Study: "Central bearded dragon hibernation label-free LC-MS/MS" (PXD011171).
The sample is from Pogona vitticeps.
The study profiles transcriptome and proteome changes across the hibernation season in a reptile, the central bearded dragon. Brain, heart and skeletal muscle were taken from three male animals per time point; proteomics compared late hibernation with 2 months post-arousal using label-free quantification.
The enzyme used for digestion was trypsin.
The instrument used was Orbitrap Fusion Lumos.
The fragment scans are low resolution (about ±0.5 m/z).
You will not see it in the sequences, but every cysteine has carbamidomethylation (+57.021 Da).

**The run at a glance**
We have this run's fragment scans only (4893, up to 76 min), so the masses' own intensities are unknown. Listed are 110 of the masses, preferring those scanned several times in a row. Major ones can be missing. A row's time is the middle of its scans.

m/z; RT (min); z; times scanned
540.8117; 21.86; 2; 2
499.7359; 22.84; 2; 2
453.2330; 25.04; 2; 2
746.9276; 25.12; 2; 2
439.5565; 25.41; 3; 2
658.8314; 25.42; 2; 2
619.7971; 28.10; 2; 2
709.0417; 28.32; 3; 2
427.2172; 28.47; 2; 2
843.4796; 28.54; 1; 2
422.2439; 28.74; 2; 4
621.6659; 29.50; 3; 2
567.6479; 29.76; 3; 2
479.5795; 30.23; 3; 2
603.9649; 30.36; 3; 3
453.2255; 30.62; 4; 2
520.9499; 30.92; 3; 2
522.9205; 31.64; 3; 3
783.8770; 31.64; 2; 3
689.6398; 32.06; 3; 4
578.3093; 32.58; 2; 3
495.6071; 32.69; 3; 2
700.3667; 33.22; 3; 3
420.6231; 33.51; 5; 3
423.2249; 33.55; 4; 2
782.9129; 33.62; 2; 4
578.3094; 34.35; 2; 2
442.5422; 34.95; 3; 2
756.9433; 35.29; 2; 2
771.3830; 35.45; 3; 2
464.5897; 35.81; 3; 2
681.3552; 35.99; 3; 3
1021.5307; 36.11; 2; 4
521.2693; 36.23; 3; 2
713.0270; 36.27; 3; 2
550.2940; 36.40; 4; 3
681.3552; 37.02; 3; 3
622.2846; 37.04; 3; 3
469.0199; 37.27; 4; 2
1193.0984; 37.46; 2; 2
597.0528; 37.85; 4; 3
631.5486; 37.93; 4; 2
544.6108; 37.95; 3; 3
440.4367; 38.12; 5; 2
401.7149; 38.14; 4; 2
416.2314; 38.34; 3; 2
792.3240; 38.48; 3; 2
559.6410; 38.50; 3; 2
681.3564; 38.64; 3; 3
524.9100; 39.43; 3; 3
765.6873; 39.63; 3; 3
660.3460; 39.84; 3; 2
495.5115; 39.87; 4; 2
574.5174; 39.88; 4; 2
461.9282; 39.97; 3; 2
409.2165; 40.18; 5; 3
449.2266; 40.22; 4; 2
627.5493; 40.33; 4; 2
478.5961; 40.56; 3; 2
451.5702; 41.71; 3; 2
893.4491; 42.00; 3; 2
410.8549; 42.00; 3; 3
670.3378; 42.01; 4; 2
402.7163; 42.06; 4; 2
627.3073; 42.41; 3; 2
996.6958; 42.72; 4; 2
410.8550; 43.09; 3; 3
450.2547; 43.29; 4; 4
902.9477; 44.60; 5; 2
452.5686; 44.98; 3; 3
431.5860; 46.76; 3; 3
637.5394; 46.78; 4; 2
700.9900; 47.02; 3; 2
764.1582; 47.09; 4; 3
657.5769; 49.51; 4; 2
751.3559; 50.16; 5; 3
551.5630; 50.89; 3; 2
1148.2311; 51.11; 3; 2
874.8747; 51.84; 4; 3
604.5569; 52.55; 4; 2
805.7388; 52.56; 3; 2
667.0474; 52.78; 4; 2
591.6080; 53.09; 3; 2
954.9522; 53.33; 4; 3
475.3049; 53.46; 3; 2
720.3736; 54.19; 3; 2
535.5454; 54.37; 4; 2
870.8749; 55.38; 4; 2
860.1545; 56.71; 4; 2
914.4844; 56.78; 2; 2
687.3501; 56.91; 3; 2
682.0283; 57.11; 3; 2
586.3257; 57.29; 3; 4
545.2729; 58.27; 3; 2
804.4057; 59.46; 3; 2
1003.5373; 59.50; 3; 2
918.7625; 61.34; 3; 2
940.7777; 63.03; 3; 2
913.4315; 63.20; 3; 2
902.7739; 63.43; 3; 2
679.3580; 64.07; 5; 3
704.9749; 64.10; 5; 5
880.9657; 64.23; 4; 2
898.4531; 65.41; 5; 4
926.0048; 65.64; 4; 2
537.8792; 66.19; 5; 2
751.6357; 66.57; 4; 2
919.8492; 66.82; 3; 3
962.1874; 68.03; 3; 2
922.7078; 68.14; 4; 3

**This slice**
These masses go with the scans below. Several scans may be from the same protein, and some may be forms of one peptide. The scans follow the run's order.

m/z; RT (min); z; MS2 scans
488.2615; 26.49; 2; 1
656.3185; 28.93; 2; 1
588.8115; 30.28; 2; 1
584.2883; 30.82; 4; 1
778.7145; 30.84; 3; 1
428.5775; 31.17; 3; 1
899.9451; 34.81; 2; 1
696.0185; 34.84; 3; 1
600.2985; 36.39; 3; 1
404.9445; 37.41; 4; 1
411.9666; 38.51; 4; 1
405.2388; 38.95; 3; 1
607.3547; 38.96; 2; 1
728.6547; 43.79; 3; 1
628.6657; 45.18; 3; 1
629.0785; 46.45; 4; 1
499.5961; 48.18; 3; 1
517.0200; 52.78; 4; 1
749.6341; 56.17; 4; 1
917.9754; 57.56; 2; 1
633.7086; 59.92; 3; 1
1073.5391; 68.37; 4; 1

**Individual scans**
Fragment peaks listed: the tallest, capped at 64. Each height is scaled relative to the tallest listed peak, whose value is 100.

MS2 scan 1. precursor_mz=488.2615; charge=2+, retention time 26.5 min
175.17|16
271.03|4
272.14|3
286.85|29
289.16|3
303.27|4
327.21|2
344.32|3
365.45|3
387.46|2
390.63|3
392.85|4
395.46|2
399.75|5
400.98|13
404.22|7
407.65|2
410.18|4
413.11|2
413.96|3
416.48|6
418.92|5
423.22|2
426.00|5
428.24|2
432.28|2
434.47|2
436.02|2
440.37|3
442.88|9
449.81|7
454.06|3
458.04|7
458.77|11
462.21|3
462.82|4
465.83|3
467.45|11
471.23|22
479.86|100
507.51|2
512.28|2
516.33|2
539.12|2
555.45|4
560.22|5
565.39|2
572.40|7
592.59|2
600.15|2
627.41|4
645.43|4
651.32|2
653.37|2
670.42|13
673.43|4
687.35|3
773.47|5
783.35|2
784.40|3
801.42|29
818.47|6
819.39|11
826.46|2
Labelled peaks: 175.17 y1, 303.27 y2, 572.40 y4, 286.85 y4^2+, 687.35 y5, 289.16 b2, 404.22 b3, 560.22 b4, 673.43 b5, 801.42 b6, 555.45 y4-NH3, 670.42 y5-NH3, 784.40 b6-NH3, 645.43 a5, 773.47 a6
Proposed peptides: {"CKDRIQR": "70%"}
From: Syntaxin-1B (STX1B, A0A6J0UUL9), if the peptide is right

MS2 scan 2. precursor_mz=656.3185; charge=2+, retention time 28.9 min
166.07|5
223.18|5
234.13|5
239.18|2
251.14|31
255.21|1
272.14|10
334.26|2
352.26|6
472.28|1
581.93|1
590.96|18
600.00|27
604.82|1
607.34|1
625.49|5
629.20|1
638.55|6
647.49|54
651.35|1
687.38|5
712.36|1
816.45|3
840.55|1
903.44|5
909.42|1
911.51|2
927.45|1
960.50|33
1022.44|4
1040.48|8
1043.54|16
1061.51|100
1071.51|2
Labelled peaks: 272.14 y2, 472.28 y4, 687.38 y6, 816.45 y7, 903.44 y8, 960.50 y9, 1061.51 y10, 600.00 y11^2+, 251.14 b2, 352.26 b3, 625.49 b6, 712.36 b7, 911.51 b9, 1040.48 b10, 1043.54 y10-H2O, 590.96 y11-H2O^2+, 234.13 b2-NH3, 334.26 b3-H2O, 607.34 b6-H2O, 1022.44 b10-H2O, 223.18 a2, 647.49 precursor-H2O^2+
Proposed peptides: {"LHTGSESQAEPR": "99%"}
From: Rap1 GTPase-activating protein 2 isoform X1 (RAP1GAP2, A0ABM5EMF0)

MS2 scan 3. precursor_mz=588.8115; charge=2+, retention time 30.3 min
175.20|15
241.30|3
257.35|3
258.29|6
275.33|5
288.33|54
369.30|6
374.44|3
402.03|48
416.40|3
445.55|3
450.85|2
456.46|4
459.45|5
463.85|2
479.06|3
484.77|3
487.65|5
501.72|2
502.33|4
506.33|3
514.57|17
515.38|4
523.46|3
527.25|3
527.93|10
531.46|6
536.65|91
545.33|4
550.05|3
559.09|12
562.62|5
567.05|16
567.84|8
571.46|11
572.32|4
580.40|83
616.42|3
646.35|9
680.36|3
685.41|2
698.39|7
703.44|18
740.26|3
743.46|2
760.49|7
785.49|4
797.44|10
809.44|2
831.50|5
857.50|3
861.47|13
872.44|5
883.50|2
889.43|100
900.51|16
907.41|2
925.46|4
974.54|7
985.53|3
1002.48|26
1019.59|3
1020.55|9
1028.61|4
Labelled peaks: 175.20 y1, 288.33 y2, 545.33 y4, 646.35 y5, 402.03 y6^2+, 531.46 b4, 760.49 b6, 889.43 b7, 1002.48 b8, 785.49 y6-NH3, 900.51 y7-NH3, 1028.61 y8-NH3, 514.57 y8-H2O^2+, 743.46 b6-NH3, 872.44 b7-NH3, 985.53 b8-NH3, 861.47 a7
Proposed peptides: {"MKDRTQELR": "99%"}
From: Syntaxin-1B (STX1B, A0A6J0UUL9)

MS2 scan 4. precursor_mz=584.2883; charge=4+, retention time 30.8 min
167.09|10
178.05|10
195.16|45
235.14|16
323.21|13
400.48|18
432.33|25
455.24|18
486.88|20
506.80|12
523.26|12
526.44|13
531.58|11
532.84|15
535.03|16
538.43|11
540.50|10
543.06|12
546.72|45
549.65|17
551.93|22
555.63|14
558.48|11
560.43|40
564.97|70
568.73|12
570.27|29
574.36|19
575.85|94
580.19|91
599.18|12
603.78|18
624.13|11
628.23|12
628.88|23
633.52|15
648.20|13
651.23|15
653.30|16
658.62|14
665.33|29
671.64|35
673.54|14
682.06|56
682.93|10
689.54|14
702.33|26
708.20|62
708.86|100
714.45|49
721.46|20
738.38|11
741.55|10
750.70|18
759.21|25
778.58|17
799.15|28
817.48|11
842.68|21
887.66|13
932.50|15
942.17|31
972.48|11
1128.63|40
Labelled peaks: 432.33 y4, 560.43 y5, 689.54 y6, 817.48 y7, 932.50 y8, 1128.63 y10, 564.97 y10^2+, 633.52 y11^2+, 682.06 y12^2+, 455.24 y12^3+, 799.15 y14^2+, 842.68 y15^2+, 942.17 y17^2+, 671.64 y18^3+, 714.45 y19^3+, 195.16 b2, 323.21 b3, 523.26 b5, 651.23 b6, 738.38 b7, 972.48 b9, 486.88 b9^2+, 603.78 b11^2+, 526.44 b10-H2O^2+, 167.09 a2, 750.70 y13^2+ or b14-H2O^2+, 580.19 precursor-H2O^4+
Proposed peptides: {"GHQEAQSPHPHPVDQEKTVGR": "99%"}
From: Fetuin-B (FETUB, A0A6J0V010)

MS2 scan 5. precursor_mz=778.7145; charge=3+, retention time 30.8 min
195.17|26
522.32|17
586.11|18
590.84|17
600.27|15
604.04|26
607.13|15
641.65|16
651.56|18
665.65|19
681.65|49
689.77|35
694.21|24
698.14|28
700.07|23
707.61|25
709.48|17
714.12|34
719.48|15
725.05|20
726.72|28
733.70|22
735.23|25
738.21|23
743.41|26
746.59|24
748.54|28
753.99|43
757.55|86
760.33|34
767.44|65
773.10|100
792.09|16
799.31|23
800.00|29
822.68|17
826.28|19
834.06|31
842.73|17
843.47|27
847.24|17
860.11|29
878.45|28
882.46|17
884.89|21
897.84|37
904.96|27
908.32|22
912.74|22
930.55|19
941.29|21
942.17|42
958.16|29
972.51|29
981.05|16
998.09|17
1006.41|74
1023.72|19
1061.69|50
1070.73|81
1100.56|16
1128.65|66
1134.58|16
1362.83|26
The same neutral mass as scan 4, at another charge and at about the same time. The peaks in common include that scan's b11^2+, y6, y10, y12^2+, y14^2+, y15^2+, y17^2+ and y19^3+.
Labelled peaks: 689.77 y6, 1128.65 y10, 1362.83 y12, 681.65 y12^2+, 799.31 y14^2+, 842.73 y15^2+, 942.17 y17^2+, 1006.41 y18^2+, 1070.73 y19^2+, 714.12 y19^3+, 195.17 b2, 738.21 b7, 972.51 b9, 604.04 b11^2+, 1061.69 y19-H2O^2+, 773.10 precursor-H2O^3+
Proposed peptides: {"GHQEAQSPHPHPVDQEKTVGR": "90%"}
From: Fetuin-B (FETUB, A0A6J0V010)

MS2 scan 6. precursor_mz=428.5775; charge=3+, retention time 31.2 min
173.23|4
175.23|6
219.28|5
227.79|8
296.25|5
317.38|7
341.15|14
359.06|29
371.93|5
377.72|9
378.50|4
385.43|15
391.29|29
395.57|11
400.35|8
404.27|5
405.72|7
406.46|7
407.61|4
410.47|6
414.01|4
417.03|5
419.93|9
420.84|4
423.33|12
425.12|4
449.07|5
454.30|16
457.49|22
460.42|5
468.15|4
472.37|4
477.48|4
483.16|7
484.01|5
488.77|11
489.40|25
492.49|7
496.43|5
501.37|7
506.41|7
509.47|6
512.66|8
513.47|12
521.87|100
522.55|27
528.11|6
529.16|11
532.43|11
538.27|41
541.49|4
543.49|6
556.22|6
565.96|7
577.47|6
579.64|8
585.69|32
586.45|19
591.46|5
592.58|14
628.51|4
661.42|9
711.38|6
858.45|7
Labelled peaks: 175.23 y1, 489.40 y4, 371.93 y6^2+, 400.35 y7^2+, 457.49 y8^2+, 521.87 y9^2+, 585.69 y10^2+, 391.29 y7-H2O^2+ or y10^3+
Proposed peptides: {"LKENGRPNISR": "99%"}
From: Rap1 GTPase-activating protein 2 isoform X1 (RAP1GAP2, A0ABM5EMF0)

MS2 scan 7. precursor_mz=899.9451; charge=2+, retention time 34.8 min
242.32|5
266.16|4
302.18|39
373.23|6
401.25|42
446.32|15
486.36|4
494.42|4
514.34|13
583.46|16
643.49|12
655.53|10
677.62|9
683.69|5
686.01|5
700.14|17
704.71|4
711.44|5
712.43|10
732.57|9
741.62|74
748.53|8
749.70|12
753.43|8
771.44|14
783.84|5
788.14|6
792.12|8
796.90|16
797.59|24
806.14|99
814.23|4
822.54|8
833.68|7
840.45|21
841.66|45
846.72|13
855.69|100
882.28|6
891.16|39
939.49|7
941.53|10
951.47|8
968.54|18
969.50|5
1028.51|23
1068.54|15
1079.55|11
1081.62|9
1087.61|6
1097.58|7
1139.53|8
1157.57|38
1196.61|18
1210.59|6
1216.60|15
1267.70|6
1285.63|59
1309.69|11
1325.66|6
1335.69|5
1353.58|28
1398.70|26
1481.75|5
Labelled peaks: 446.32 y4, 583.46 y5, 712.43 y6, 840.45 y7, 941.53 y8, 1028.51 y9, 1157.57 y10, 1285.63 y11, 643.49 y11^2+, 1398.70 y12, 700.14 y12^2+, 749.70 y13^2+, 814.23 y14^2+, 302.18 b3, 401.25 b4, 514.34 b5, 771.44 b7, 1087.61 b10, 1216.60 b11, 1353.58 b12, 677.62 b12^2+, 1481.75 b13, 741.62 b13^2+, 806.14 b14^2+, 855.69 b15^2+, 822.54 y7-H2O, 1139.53 y10-H2O, 1267.70 y11-H2O, 753.43 b7-H2O, 1335.69 b12-H2O, 373.23 a4, 486.36 a5, 1325.66 a12, 891.16 precursor-H2O^2+
Proposed peptides: {"DGEVIKESTQEHKEVA": "99%"}
From: Glial fibrillary acidic protein (GFAP, A0A6J0U1G0)

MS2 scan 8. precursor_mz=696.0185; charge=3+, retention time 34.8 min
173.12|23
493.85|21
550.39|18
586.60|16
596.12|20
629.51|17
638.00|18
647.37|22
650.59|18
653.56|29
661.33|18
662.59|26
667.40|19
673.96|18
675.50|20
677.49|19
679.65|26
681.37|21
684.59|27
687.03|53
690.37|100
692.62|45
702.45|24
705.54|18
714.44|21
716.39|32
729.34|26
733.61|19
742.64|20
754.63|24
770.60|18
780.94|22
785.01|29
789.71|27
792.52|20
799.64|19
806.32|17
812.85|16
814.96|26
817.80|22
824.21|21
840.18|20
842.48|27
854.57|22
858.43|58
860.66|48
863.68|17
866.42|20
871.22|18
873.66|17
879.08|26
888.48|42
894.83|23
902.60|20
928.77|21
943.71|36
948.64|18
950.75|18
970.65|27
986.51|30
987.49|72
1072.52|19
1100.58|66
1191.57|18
Labelled peaks: 729.34 y6, 858.43 y7, 986.51 y8, 550.39 y9^2+, 692.62 y12^2+, 879.08 y15^2+, 586.60 y15^3+, 943.71 y16^2+, 702.45 b6, 888.48 b8, 987.49 b9, 1100.58 b10, 679.65 b12^2+, 970.65 b17^2+, 173.12 a2, 690.37 precursor-H2O^3+
Proposed peptides: {"TVETRDGEVIKESTQEHK": "99%"}
From: Glial fibrillary acidic protein (GFAP, A0A6J0U1G0)

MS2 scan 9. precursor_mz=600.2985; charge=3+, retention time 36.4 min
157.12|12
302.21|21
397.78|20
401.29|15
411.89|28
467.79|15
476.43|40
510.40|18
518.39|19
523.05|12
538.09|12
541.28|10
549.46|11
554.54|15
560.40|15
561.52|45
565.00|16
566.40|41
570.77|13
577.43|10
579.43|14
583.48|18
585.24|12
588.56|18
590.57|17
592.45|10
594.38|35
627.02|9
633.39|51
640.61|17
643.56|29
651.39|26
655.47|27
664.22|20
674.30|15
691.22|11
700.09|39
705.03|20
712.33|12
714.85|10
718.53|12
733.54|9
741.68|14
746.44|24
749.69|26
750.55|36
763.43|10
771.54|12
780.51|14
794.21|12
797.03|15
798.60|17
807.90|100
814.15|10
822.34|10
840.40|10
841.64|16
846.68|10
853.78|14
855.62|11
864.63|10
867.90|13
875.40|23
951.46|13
Same neutral mass as scan 7, at another charge, but 2 min later. Recurring here: that scan's b15^2+, y5, y6, y7, y11^2+, y12^2+, y13^2+ and y14^2+.
Labelled peaks: 583.48 y5, 712.33 y6, 840.40 y7, 579.43 y10^2+, 643.56 y11^2+, 700.09 y12^2+, 749.69 y13^2+, 814.15 y14^2+, 302.21 b3, 401.29 b4, 771.54 b7, 741.68 b13^2+, 855.62 b15^2+, 594.38 precursor-H2O^3+
Proposed peptides: {"DGEVIKESTQEHKEVA": "99%"}
From: Glial fibrillary acidic protein (GFAP, A0A6J0U1G0)

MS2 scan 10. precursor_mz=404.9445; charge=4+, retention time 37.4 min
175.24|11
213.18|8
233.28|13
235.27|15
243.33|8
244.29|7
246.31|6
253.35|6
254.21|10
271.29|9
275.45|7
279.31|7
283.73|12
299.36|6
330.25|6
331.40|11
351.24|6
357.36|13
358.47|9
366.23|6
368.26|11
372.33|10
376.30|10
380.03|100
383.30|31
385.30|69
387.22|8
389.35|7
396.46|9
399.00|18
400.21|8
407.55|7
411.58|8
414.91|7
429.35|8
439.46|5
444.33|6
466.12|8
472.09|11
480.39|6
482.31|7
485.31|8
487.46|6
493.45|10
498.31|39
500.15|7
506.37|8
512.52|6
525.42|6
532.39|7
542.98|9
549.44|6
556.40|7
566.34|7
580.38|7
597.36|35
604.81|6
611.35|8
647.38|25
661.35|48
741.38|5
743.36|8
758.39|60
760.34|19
Labelled peaks: 175.24 y1, 246.31 y2, 383.30 y3, 498.31 y4, 661.35 y5, 331.40 y5^2+, 758.39 y6, 380.03 y6^2+, 429.35 y7^2+, 271.29 b2, 385.30 b3, 482.31 b4, 597.36 b5, 760.34 b6, 366.23 y3-NH3, 254.21 b2-NH3, 368.26 b3-NH3, 357.36 a3
Proposed peptides: {"NRNPDYVPYDHAR": "99%"}
From: Receptor-type tyrosine-protein phosphatase-like N isoform X1 (PTPRN, A0A6J0THJ4)

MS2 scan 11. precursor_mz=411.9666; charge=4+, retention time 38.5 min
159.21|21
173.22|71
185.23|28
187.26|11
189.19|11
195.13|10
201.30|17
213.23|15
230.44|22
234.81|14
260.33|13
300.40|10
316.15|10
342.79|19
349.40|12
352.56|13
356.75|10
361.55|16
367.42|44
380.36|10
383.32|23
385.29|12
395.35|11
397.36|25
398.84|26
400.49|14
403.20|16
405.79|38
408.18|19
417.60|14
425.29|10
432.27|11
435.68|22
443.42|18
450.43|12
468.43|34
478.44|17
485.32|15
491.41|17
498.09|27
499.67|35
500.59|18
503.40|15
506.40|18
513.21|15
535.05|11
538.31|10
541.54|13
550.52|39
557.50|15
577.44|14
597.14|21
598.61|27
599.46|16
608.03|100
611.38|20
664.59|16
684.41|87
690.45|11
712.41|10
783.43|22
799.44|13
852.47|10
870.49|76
Labelled peaks: 260.33 y2, 397.36 y3, 468.43 y4, 684.41 y6, 783.43 y7, 870.49 y8, 435.68 y8^2+, 499.67 y9^2+, 550.52 y10^2+, 367.42 y10^3+, 608.03 y11^2+, 405.79 y11^3+, 664.59 y12^2+
Proposed peptides: {"ETSLDTKSVSEAHLK": "99%"}
From: Glial fibrillary acidic protein (GFAP, A0A6J0U1G0)

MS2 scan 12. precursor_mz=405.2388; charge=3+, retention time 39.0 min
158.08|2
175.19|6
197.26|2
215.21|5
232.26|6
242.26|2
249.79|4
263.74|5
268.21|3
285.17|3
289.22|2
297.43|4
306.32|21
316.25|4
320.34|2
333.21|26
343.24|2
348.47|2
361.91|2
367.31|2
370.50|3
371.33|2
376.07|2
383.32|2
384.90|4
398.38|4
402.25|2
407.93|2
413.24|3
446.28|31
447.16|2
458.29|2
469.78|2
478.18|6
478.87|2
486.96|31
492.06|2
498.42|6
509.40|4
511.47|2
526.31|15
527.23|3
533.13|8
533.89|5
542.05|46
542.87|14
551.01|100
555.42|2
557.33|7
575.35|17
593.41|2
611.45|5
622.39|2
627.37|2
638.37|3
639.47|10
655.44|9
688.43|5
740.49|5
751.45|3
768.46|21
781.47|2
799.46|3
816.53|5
Labelled peaks: 175.19 y1, 232.26 y2, 333.21 y3, 446.28 y4, 575.35 y5, 688.43 y6, 816.53 y7, 486.96 y8^2+, 551.01 y9^2+, 398.38 b3, 526.31 b4, 639.47 b5, 320.34 b5^2+, 768.46 b6, 384.90 b6^2+, 542.05 y9-H2O^2+, 447.16 y4 isotope, 527.23 b4 isotope
Proposed peptides: {"IQRQLEITGR": "99%"}
From: Syntaxin-1B (STX1B, A0A6J0UUL9)

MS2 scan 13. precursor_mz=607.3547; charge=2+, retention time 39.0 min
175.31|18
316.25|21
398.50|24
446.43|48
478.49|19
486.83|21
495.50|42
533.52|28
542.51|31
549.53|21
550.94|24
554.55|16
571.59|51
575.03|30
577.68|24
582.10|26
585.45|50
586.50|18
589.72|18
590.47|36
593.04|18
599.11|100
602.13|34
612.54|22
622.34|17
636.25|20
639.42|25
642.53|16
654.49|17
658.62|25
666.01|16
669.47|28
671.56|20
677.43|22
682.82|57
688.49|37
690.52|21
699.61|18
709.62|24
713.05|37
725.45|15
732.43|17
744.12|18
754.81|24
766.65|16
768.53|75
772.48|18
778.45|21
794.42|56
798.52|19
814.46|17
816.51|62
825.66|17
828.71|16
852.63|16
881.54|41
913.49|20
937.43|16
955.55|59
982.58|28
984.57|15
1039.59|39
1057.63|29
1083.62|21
Same neutral mass as scan 12, at another charge and at about the same time. Recurring here: that scan's b5, b6, y4, y6, y7, y8^2+ and y9^2+.
Labelled peaks: 446.43 y4, 688.49 y6, 816.51 y7, 486.83 y8^2+, 550.94 y9^2+, 639.42 b5, 768.53 b6, 881.54 b7, 982.58 b8, 1039.59 b9, 798.52 y7-H2O, 1083.62 y9-NH3, 622.34 b5-NH3
Proposed peptides: {"IQRQLEITGR": "99%"}
From: Syntaxin-1B (STX1B, A0A6J0UUL9)

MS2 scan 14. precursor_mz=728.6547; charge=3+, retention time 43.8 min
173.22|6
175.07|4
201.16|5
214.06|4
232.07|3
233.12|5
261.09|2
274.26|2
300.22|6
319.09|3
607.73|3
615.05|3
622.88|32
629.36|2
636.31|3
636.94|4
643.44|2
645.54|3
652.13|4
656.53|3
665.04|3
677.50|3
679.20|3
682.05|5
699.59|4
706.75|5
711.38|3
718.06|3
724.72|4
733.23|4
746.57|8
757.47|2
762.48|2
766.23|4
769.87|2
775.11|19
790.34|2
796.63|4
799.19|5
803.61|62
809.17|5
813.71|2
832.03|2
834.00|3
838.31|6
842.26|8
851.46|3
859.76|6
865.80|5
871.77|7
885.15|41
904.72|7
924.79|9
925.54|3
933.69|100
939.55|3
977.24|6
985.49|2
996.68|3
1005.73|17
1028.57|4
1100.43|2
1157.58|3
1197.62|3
Labelled peaks: 718.06 y15^2+, 746.57 y16^2+, 775.11 y17^2+, 803.61 y18^2+, 885.15 y19^2+, 933.69 y20^2+, 622.88 y20^3+, 1005.73 y22^2+, 175.07 b2, 232.07 b3, 319.09 b4, 851.46 y8-H2O, 214.06 b3-H2O, 924.79 y20-H2O^2+ or y20-NH3^2+
Proposed peptides: {"SSGSPYGGGYGSGGGSGGYGGRRF": "90%"}
From: Heterogeneous nuclear ribonucleoprotein A3 isoform X1 (HNRNPA3, A0ABM5EU15)

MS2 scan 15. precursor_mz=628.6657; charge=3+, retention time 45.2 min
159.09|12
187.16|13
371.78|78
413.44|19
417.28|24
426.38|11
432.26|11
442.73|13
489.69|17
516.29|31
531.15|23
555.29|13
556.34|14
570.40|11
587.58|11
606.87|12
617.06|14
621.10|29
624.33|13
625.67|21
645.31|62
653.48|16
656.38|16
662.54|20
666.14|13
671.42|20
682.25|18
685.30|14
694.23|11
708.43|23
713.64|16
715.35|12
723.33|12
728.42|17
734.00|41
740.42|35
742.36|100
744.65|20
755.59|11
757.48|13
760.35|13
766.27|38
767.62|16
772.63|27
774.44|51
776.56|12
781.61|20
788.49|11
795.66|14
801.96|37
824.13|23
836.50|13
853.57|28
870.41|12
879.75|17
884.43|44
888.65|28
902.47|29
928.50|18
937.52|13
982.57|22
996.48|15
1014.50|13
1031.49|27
Labelled peaks: 417.28 y3, 516.29 y4, 645.31 y5, 774.44 y6, 902.47 y7, 1031.49 y8, 426.38 b4, 555.29 b5, 740.42 b7, 853.57 b8, 982.57 b9, 884.43 y7-H2O, 1014.50 y8-NH3
Proposed peptides: {"LKAIEQGIEQEEVQNR": "99%"}
From: Syntaxin-1B (STX1B, A0A6J0UUL9)

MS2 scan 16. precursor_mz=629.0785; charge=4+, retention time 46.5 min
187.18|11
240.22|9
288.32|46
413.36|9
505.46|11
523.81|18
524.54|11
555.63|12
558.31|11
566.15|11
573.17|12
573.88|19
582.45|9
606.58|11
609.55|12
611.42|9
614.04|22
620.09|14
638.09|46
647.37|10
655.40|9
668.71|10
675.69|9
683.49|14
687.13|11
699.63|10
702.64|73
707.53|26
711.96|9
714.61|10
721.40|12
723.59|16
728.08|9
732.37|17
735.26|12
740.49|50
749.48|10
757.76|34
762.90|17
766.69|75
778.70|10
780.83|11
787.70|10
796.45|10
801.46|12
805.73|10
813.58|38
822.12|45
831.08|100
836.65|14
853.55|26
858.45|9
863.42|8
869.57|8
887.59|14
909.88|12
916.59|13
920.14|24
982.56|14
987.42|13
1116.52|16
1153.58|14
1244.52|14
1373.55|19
Against scan 15, the neutral mass is about 629.31 Da heavier. The peaks in common include that scan's b7, b8 and b9.
Labelled peaks: 288.32 y2, 523.81 y9^2+, 638.09 y11^2+, 702.64 y12^2+, 766.69 y13^2+, 831.08 y14^2+, 887.59 y15^2+, 683.49 b6, 740.49 b7, 853.55 b8, 982.56 b9, 822.12 y14-H2O^2+, 611.42 b11-H2O^2+ or y16^3+
Proposed peptides: {"LKAIEQGIEQEEVQNRSSADLR": "99%"}
From: Syntaxin-1B (STX1B, A0A6J0UUL9)

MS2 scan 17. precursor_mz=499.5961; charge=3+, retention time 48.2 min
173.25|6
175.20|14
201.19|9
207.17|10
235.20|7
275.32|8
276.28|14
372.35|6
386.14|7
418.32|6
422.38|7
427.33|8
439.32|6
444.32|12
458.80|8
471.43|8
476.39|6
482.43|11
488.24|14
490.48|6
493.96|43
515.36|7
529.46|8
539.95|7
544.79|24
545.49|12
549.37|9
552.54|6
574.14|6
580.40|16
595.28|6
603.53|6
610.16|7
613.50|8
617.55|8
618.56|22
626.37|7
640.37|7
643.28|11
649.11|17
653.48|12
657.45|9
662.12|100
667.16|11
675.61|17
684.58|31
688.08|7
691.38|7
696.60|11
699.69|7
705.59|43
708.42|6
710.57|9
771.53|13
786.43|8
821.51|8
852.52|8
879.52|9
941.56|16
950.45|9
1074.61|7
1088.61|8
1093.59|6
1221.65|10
Labelled peaks: 444.32 y4, 515.36 y5, 643.28 y6, 771.53 y7, 941.56 y9, 471.43 y9^2+, 1088.61 y10, 544.79 y10^2+, 618.56 y11^2+, 662.12 y12^2+, 705.59 y13^2+, 175.20 b2, 613.50 b6, 201.19 y2-H2O, 626.37 y6-NH3, 595.28 b6-H2O, 708.42 b7-H2O, 493.96 precursor-H2O^3+
Proposed peptides: {"SSSFFGLKKAPQEA": "99%"}
From: Diacylglycerol kinase (DGKA, A0A6J0SQ98)

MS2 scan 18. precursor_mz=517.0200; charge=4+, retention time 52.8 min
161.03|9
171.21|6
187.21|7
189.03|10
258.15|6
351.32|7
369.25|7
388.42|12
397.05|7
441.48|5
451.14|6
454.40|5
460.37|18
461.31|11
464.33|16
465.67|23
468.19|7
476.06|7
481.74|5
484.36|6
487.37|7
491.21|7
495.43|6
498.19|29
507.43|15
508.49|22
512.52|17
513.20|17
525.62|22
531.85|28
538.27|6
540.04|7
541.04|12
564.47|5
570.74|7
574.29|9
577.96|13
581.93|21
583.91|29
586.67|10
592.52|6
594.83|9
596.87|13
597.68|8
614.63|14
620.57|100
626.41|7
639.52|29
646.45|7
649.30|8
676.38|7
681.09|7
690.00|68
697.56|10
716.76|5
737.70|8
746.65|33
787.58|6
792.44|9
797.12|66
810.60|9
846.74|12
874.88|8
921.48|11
Labelled peaks: 464.33 y4, 592.52 y5, 792.44 y7, 921.48 y8, 525.62 y9^2+, 581.93 y10^2+, 388.42 y10^3+, 639.52 y11^2+, 690.00 y12^2+, 460.37 y12^3+, 746.65 y13^2+, 498.19 y13^3+, 797.12 y14^2+, 531.85 y14^3+, 846.74 y15^2+, 874.88 y16^2+, 583.91 y16^3+, 189.03 b2, 574.29 b6, 620.57 y17-H2O^3+, 161.03 a2, 512.52 precursor-H2O^4+
Proposed peptides: {"STQGVTLTDLKEAEKTMGR": "99%"}
From: Protein phosphatase 1 regulatory subunit (PPP1R12C, A0ABM5EI55)

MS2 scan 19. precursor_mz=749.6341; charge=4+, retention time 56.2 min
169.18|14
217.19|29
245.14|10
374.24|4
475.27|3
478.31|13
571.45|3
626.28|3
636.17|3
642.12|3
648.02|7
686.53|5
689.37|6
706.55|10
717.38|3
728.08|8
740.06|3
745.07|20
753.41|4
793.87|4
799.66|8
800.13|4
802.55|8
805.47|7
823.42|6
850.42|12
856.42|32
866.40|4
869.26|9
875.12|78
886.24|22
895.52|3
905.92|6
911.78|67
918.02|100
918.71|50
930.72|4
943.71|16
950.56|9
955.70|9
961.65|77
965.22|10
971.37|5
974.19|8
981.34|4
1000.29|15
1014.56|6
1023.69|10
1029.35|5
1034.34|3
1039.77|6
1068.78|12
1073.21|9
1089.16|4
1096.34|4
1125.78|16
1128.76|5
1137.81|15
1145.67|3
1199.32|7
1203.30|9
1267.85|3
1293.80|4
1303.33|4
Labelled peaks: 478.31 y4, 706.55 y6, 805.47 y7, 850.42 y16^2+, 886.24 y17^2+, 943.71 y18^2+, 1000.29 y19^2+, 1068.78 y20^2+, 1125.78 y21^2+, 1199.32 y22^2+, 918.02 y26^3+, 961.65 y27^3+, 245.14 b2, 374.24 b3, 1096.34 b21^2+, 1145.67 b22^2+, 950.56 b27^3+, 689.37 y6-NH3, 217.19 a2
Proposed peptides: {"IMEGPAFNHLDAPVVRVTGADVPMPYAK": "99%"}
From: Pyruvate dehydrogenase E1 component subunit beta (PDHB, A0A6J0TU79)

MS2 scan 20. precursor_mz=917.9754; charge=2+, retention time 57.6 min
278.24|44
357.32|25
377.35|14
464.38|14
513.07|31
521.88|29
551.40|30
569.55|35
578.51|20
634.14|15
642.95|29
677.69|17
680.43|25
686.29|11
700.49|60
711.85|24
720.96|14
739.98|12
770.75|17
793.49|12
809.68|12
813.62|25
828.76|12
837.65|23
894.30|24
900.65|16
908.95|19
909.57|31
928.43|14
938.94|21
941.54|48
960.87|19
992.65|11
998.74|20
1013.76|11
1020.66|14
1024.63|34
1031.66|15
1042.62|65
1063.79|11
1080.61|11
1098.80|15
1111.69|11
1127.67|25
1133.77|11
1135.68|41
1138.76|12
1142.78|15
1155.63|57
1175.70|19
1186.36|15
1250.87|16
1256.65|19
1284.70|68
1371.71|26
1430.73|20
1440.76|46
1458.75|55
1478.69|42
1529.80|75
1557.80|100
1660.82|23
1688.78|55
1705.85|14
Labelled peaks: 278.24 y2, 377.35 y3, 464.38 y4, 551.40 y5, 680.43 y6, 793.49 y7, 1135.68 y10, 1478.69 y13, 739.98 y13^2+, 357.32 b3, 700.49 b6, 813.62 b7, 941.54 b8, 1042.62 b9, 521.88 b9^2+, 1155.63 b10, 578.51 b10^2+, 1284.70 b11, 642.95 b11^2+, 1371.71 b12, 1458.75 b13, 1557.80 b14, 1688.78 b15, 1024.63 b9-H2O, 1440.76 b13-H2O, 1127.67 a10, 908.95 precursor-H2O^2+
Proposed peptides: {"SIRPMDIQTIESSVMK": "99%"}
From: Pyruvate dehydrogenase E1 component subunit beta (PDHB, A0A6J0TU79)

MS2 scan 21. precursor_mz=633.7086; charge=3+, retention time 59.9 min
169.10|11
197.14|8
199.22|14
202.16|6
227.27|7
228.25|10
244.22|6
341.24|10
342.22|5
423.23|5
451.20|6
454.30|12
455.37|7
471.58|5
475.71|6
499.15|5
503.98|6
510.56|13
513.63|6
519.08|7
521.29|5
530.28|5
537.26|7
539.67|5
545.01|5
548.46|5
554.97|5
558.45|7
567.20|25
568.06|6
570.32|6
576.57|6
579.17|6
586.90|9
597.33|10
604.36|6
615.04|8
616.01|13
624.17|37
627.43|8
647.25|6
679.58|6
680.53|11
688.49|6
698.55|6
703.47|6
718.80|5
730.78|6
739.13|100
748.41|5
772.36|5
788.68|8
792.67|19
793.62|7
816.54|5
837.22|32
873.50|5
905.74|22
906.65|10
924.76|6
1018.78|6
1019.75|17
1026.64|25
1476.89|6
Labelled peaks: 244.22 y2, 604.36 y5, 703.47 y6, 816.54 y7, 1026.64 y9, 1476.89 y13, 739.13 y13^2+, 788.68 y14^2+, 837.22 y15^2+, 227.27 b2, 423.23 b4, 873.50 b8, 341.24 y3-NH3, 624.17 y11-H2O^2+, 199.22 a2
Proposed peptides: {"IIPVPDTHPLLVFVNPK": "99%"}
From: Diacylglycerol kinase (DGKA, A0A6J0SQ98)

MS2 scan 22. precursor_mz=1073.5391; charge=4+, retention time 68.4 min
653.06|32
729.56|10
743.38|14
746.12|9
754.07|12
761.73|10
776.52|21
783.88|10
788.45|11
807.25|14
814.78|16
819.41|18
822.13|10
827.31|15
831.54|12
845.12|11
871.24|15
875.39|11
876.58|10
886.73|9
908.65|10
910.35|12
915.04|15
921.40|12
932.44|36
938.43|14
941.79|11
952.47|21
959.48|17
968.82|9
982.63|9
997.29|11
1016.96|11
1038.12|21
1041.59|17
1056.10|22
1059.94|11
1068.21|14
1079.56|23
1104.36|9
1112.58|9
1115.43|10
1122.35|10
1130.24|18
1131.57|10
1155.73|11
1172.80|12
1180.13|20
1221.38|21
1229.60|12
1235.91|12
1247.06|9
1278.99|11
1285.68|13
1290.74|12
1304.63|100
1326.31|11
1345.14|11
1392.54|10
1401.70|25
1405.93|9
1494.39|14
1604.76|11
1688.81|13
Labelled peaks: 875.39 y8, 932.44 y9, 1079.56 y10, 1304.63 y12, 653.06 y12^2+, 1604.76 y15, 1155.73 b10, 1688.81 b15, 845.12 b15^2+, 959.48 b17^2+, 1130.24 b20^2+, 1494.39 b27^2+, 1016.96 y19^2+ or b18^2+
Proposed peptides: {"SIRPMDIQTIESSVMKTNNLVTVEGGWPQFGVGAEICAR": "90%"}
From: Pyruvate dehydrogenase E1 component subunit beta (PDHB, A0A6J0TU79)

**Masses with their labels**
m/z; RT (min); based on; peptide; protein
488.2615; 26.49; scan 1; CKDRIQR (uncertain); STX1B, if the peptide is right
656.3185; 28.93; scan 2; LHTGSESQAEPR; RAP1GAP2
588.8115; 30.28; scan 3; MKDRTQELR; STX1B
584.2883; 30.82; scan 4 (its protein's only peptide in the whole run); GHQEAQSPHPHPVDQEKTVGR; FETUB (rests on one peptide)
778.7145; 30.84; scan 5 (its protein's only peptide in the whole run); GHQEAQSPHPHPVDQEKTVGR; FETUB (rests on one peptide)
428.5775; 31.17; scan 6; LKENGRPNISR; RAP1GAP2
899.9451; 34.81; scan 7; DGEVIKESTQEHKEVA; GFAP
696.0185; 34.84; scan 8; TVETRDGEVIKESTQEHK; GFAP
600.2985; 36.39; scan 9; DGEVIKESTQEHKEVA; GFAP
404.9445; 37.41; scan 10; NRNPDYVPYDHAR; PTPRN
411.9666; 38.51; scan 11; ETSLDTKSVSEAHLK; GFAP
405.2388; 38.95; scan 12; IQRQLEITGR; STX1B
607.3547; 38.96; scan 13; IQRQLEITGR; STX1B
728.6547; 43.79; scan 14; SSGSPYGGGYGSGGGSGGYGGRRF; HNRNPA3
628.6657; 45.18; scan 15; LKAIEQGIEQEEVQNR; STX1B
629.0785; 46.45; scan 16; LKAIEQGIEQEEVQNRSSADLR; STX1B
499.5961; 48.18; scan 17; SSSFFGLKKAPQEA; DGKA
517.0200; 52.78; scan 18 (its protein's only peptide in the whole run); STQGVTLTDLKEAEKTMGR; PPP1R12C (rests on one peptide)
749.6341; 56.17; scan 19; IMEGPAFNHLDAPVVRVTGADVPMPYAK; PDHB
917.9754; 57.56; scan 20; SIRPMDIQTIESSVMK; PDHB
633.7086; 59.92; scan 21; IIPVPDTHPLLVFVNPK; DGKA
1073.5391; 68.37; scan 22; SIRPMDIQTIESSVMKTNNLVTVEGGWPQFGVGAEICAR; PDHB

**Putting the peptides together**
- Scans 2 and 6: 2 peptides of Rap1 GTPase-activating protein 2 isoform X1 (RAP1GAP2, A0ABM5EMF0). These scans cover residues 579-590 and 636-646 of its 740 residues.
- Scans 3, 12, 13, 15 and 16: 4 peptides of Syntaxin-1B (STX1B, A0A6J0UUL9). These scans cover residues 1-9, 92-113 and 148-157 of its 288 residues. Scan 1 may belong here too.
- Scans 7, 8, 9 and 11: 3 peptides of Glial fibrillary acidic protein (GFAP, A0A6J0U1G0). These scans cover residues 405-419 and 426-446 of its 446 residues.
- Scans 17 and 21: 2 peptides of Diacylglycerol kinase (DGKA, A0A6J0SQ98). These scans cover residues 375-391 and 734-747 of its 747 residues.
- Scans 19, 20 and 22: 3 peptides of Pyruvate dehydrogenase E1 component subunit beta (PDHB, A0A6J0TU79). These scans cover residues 278-344 of its 367 residues.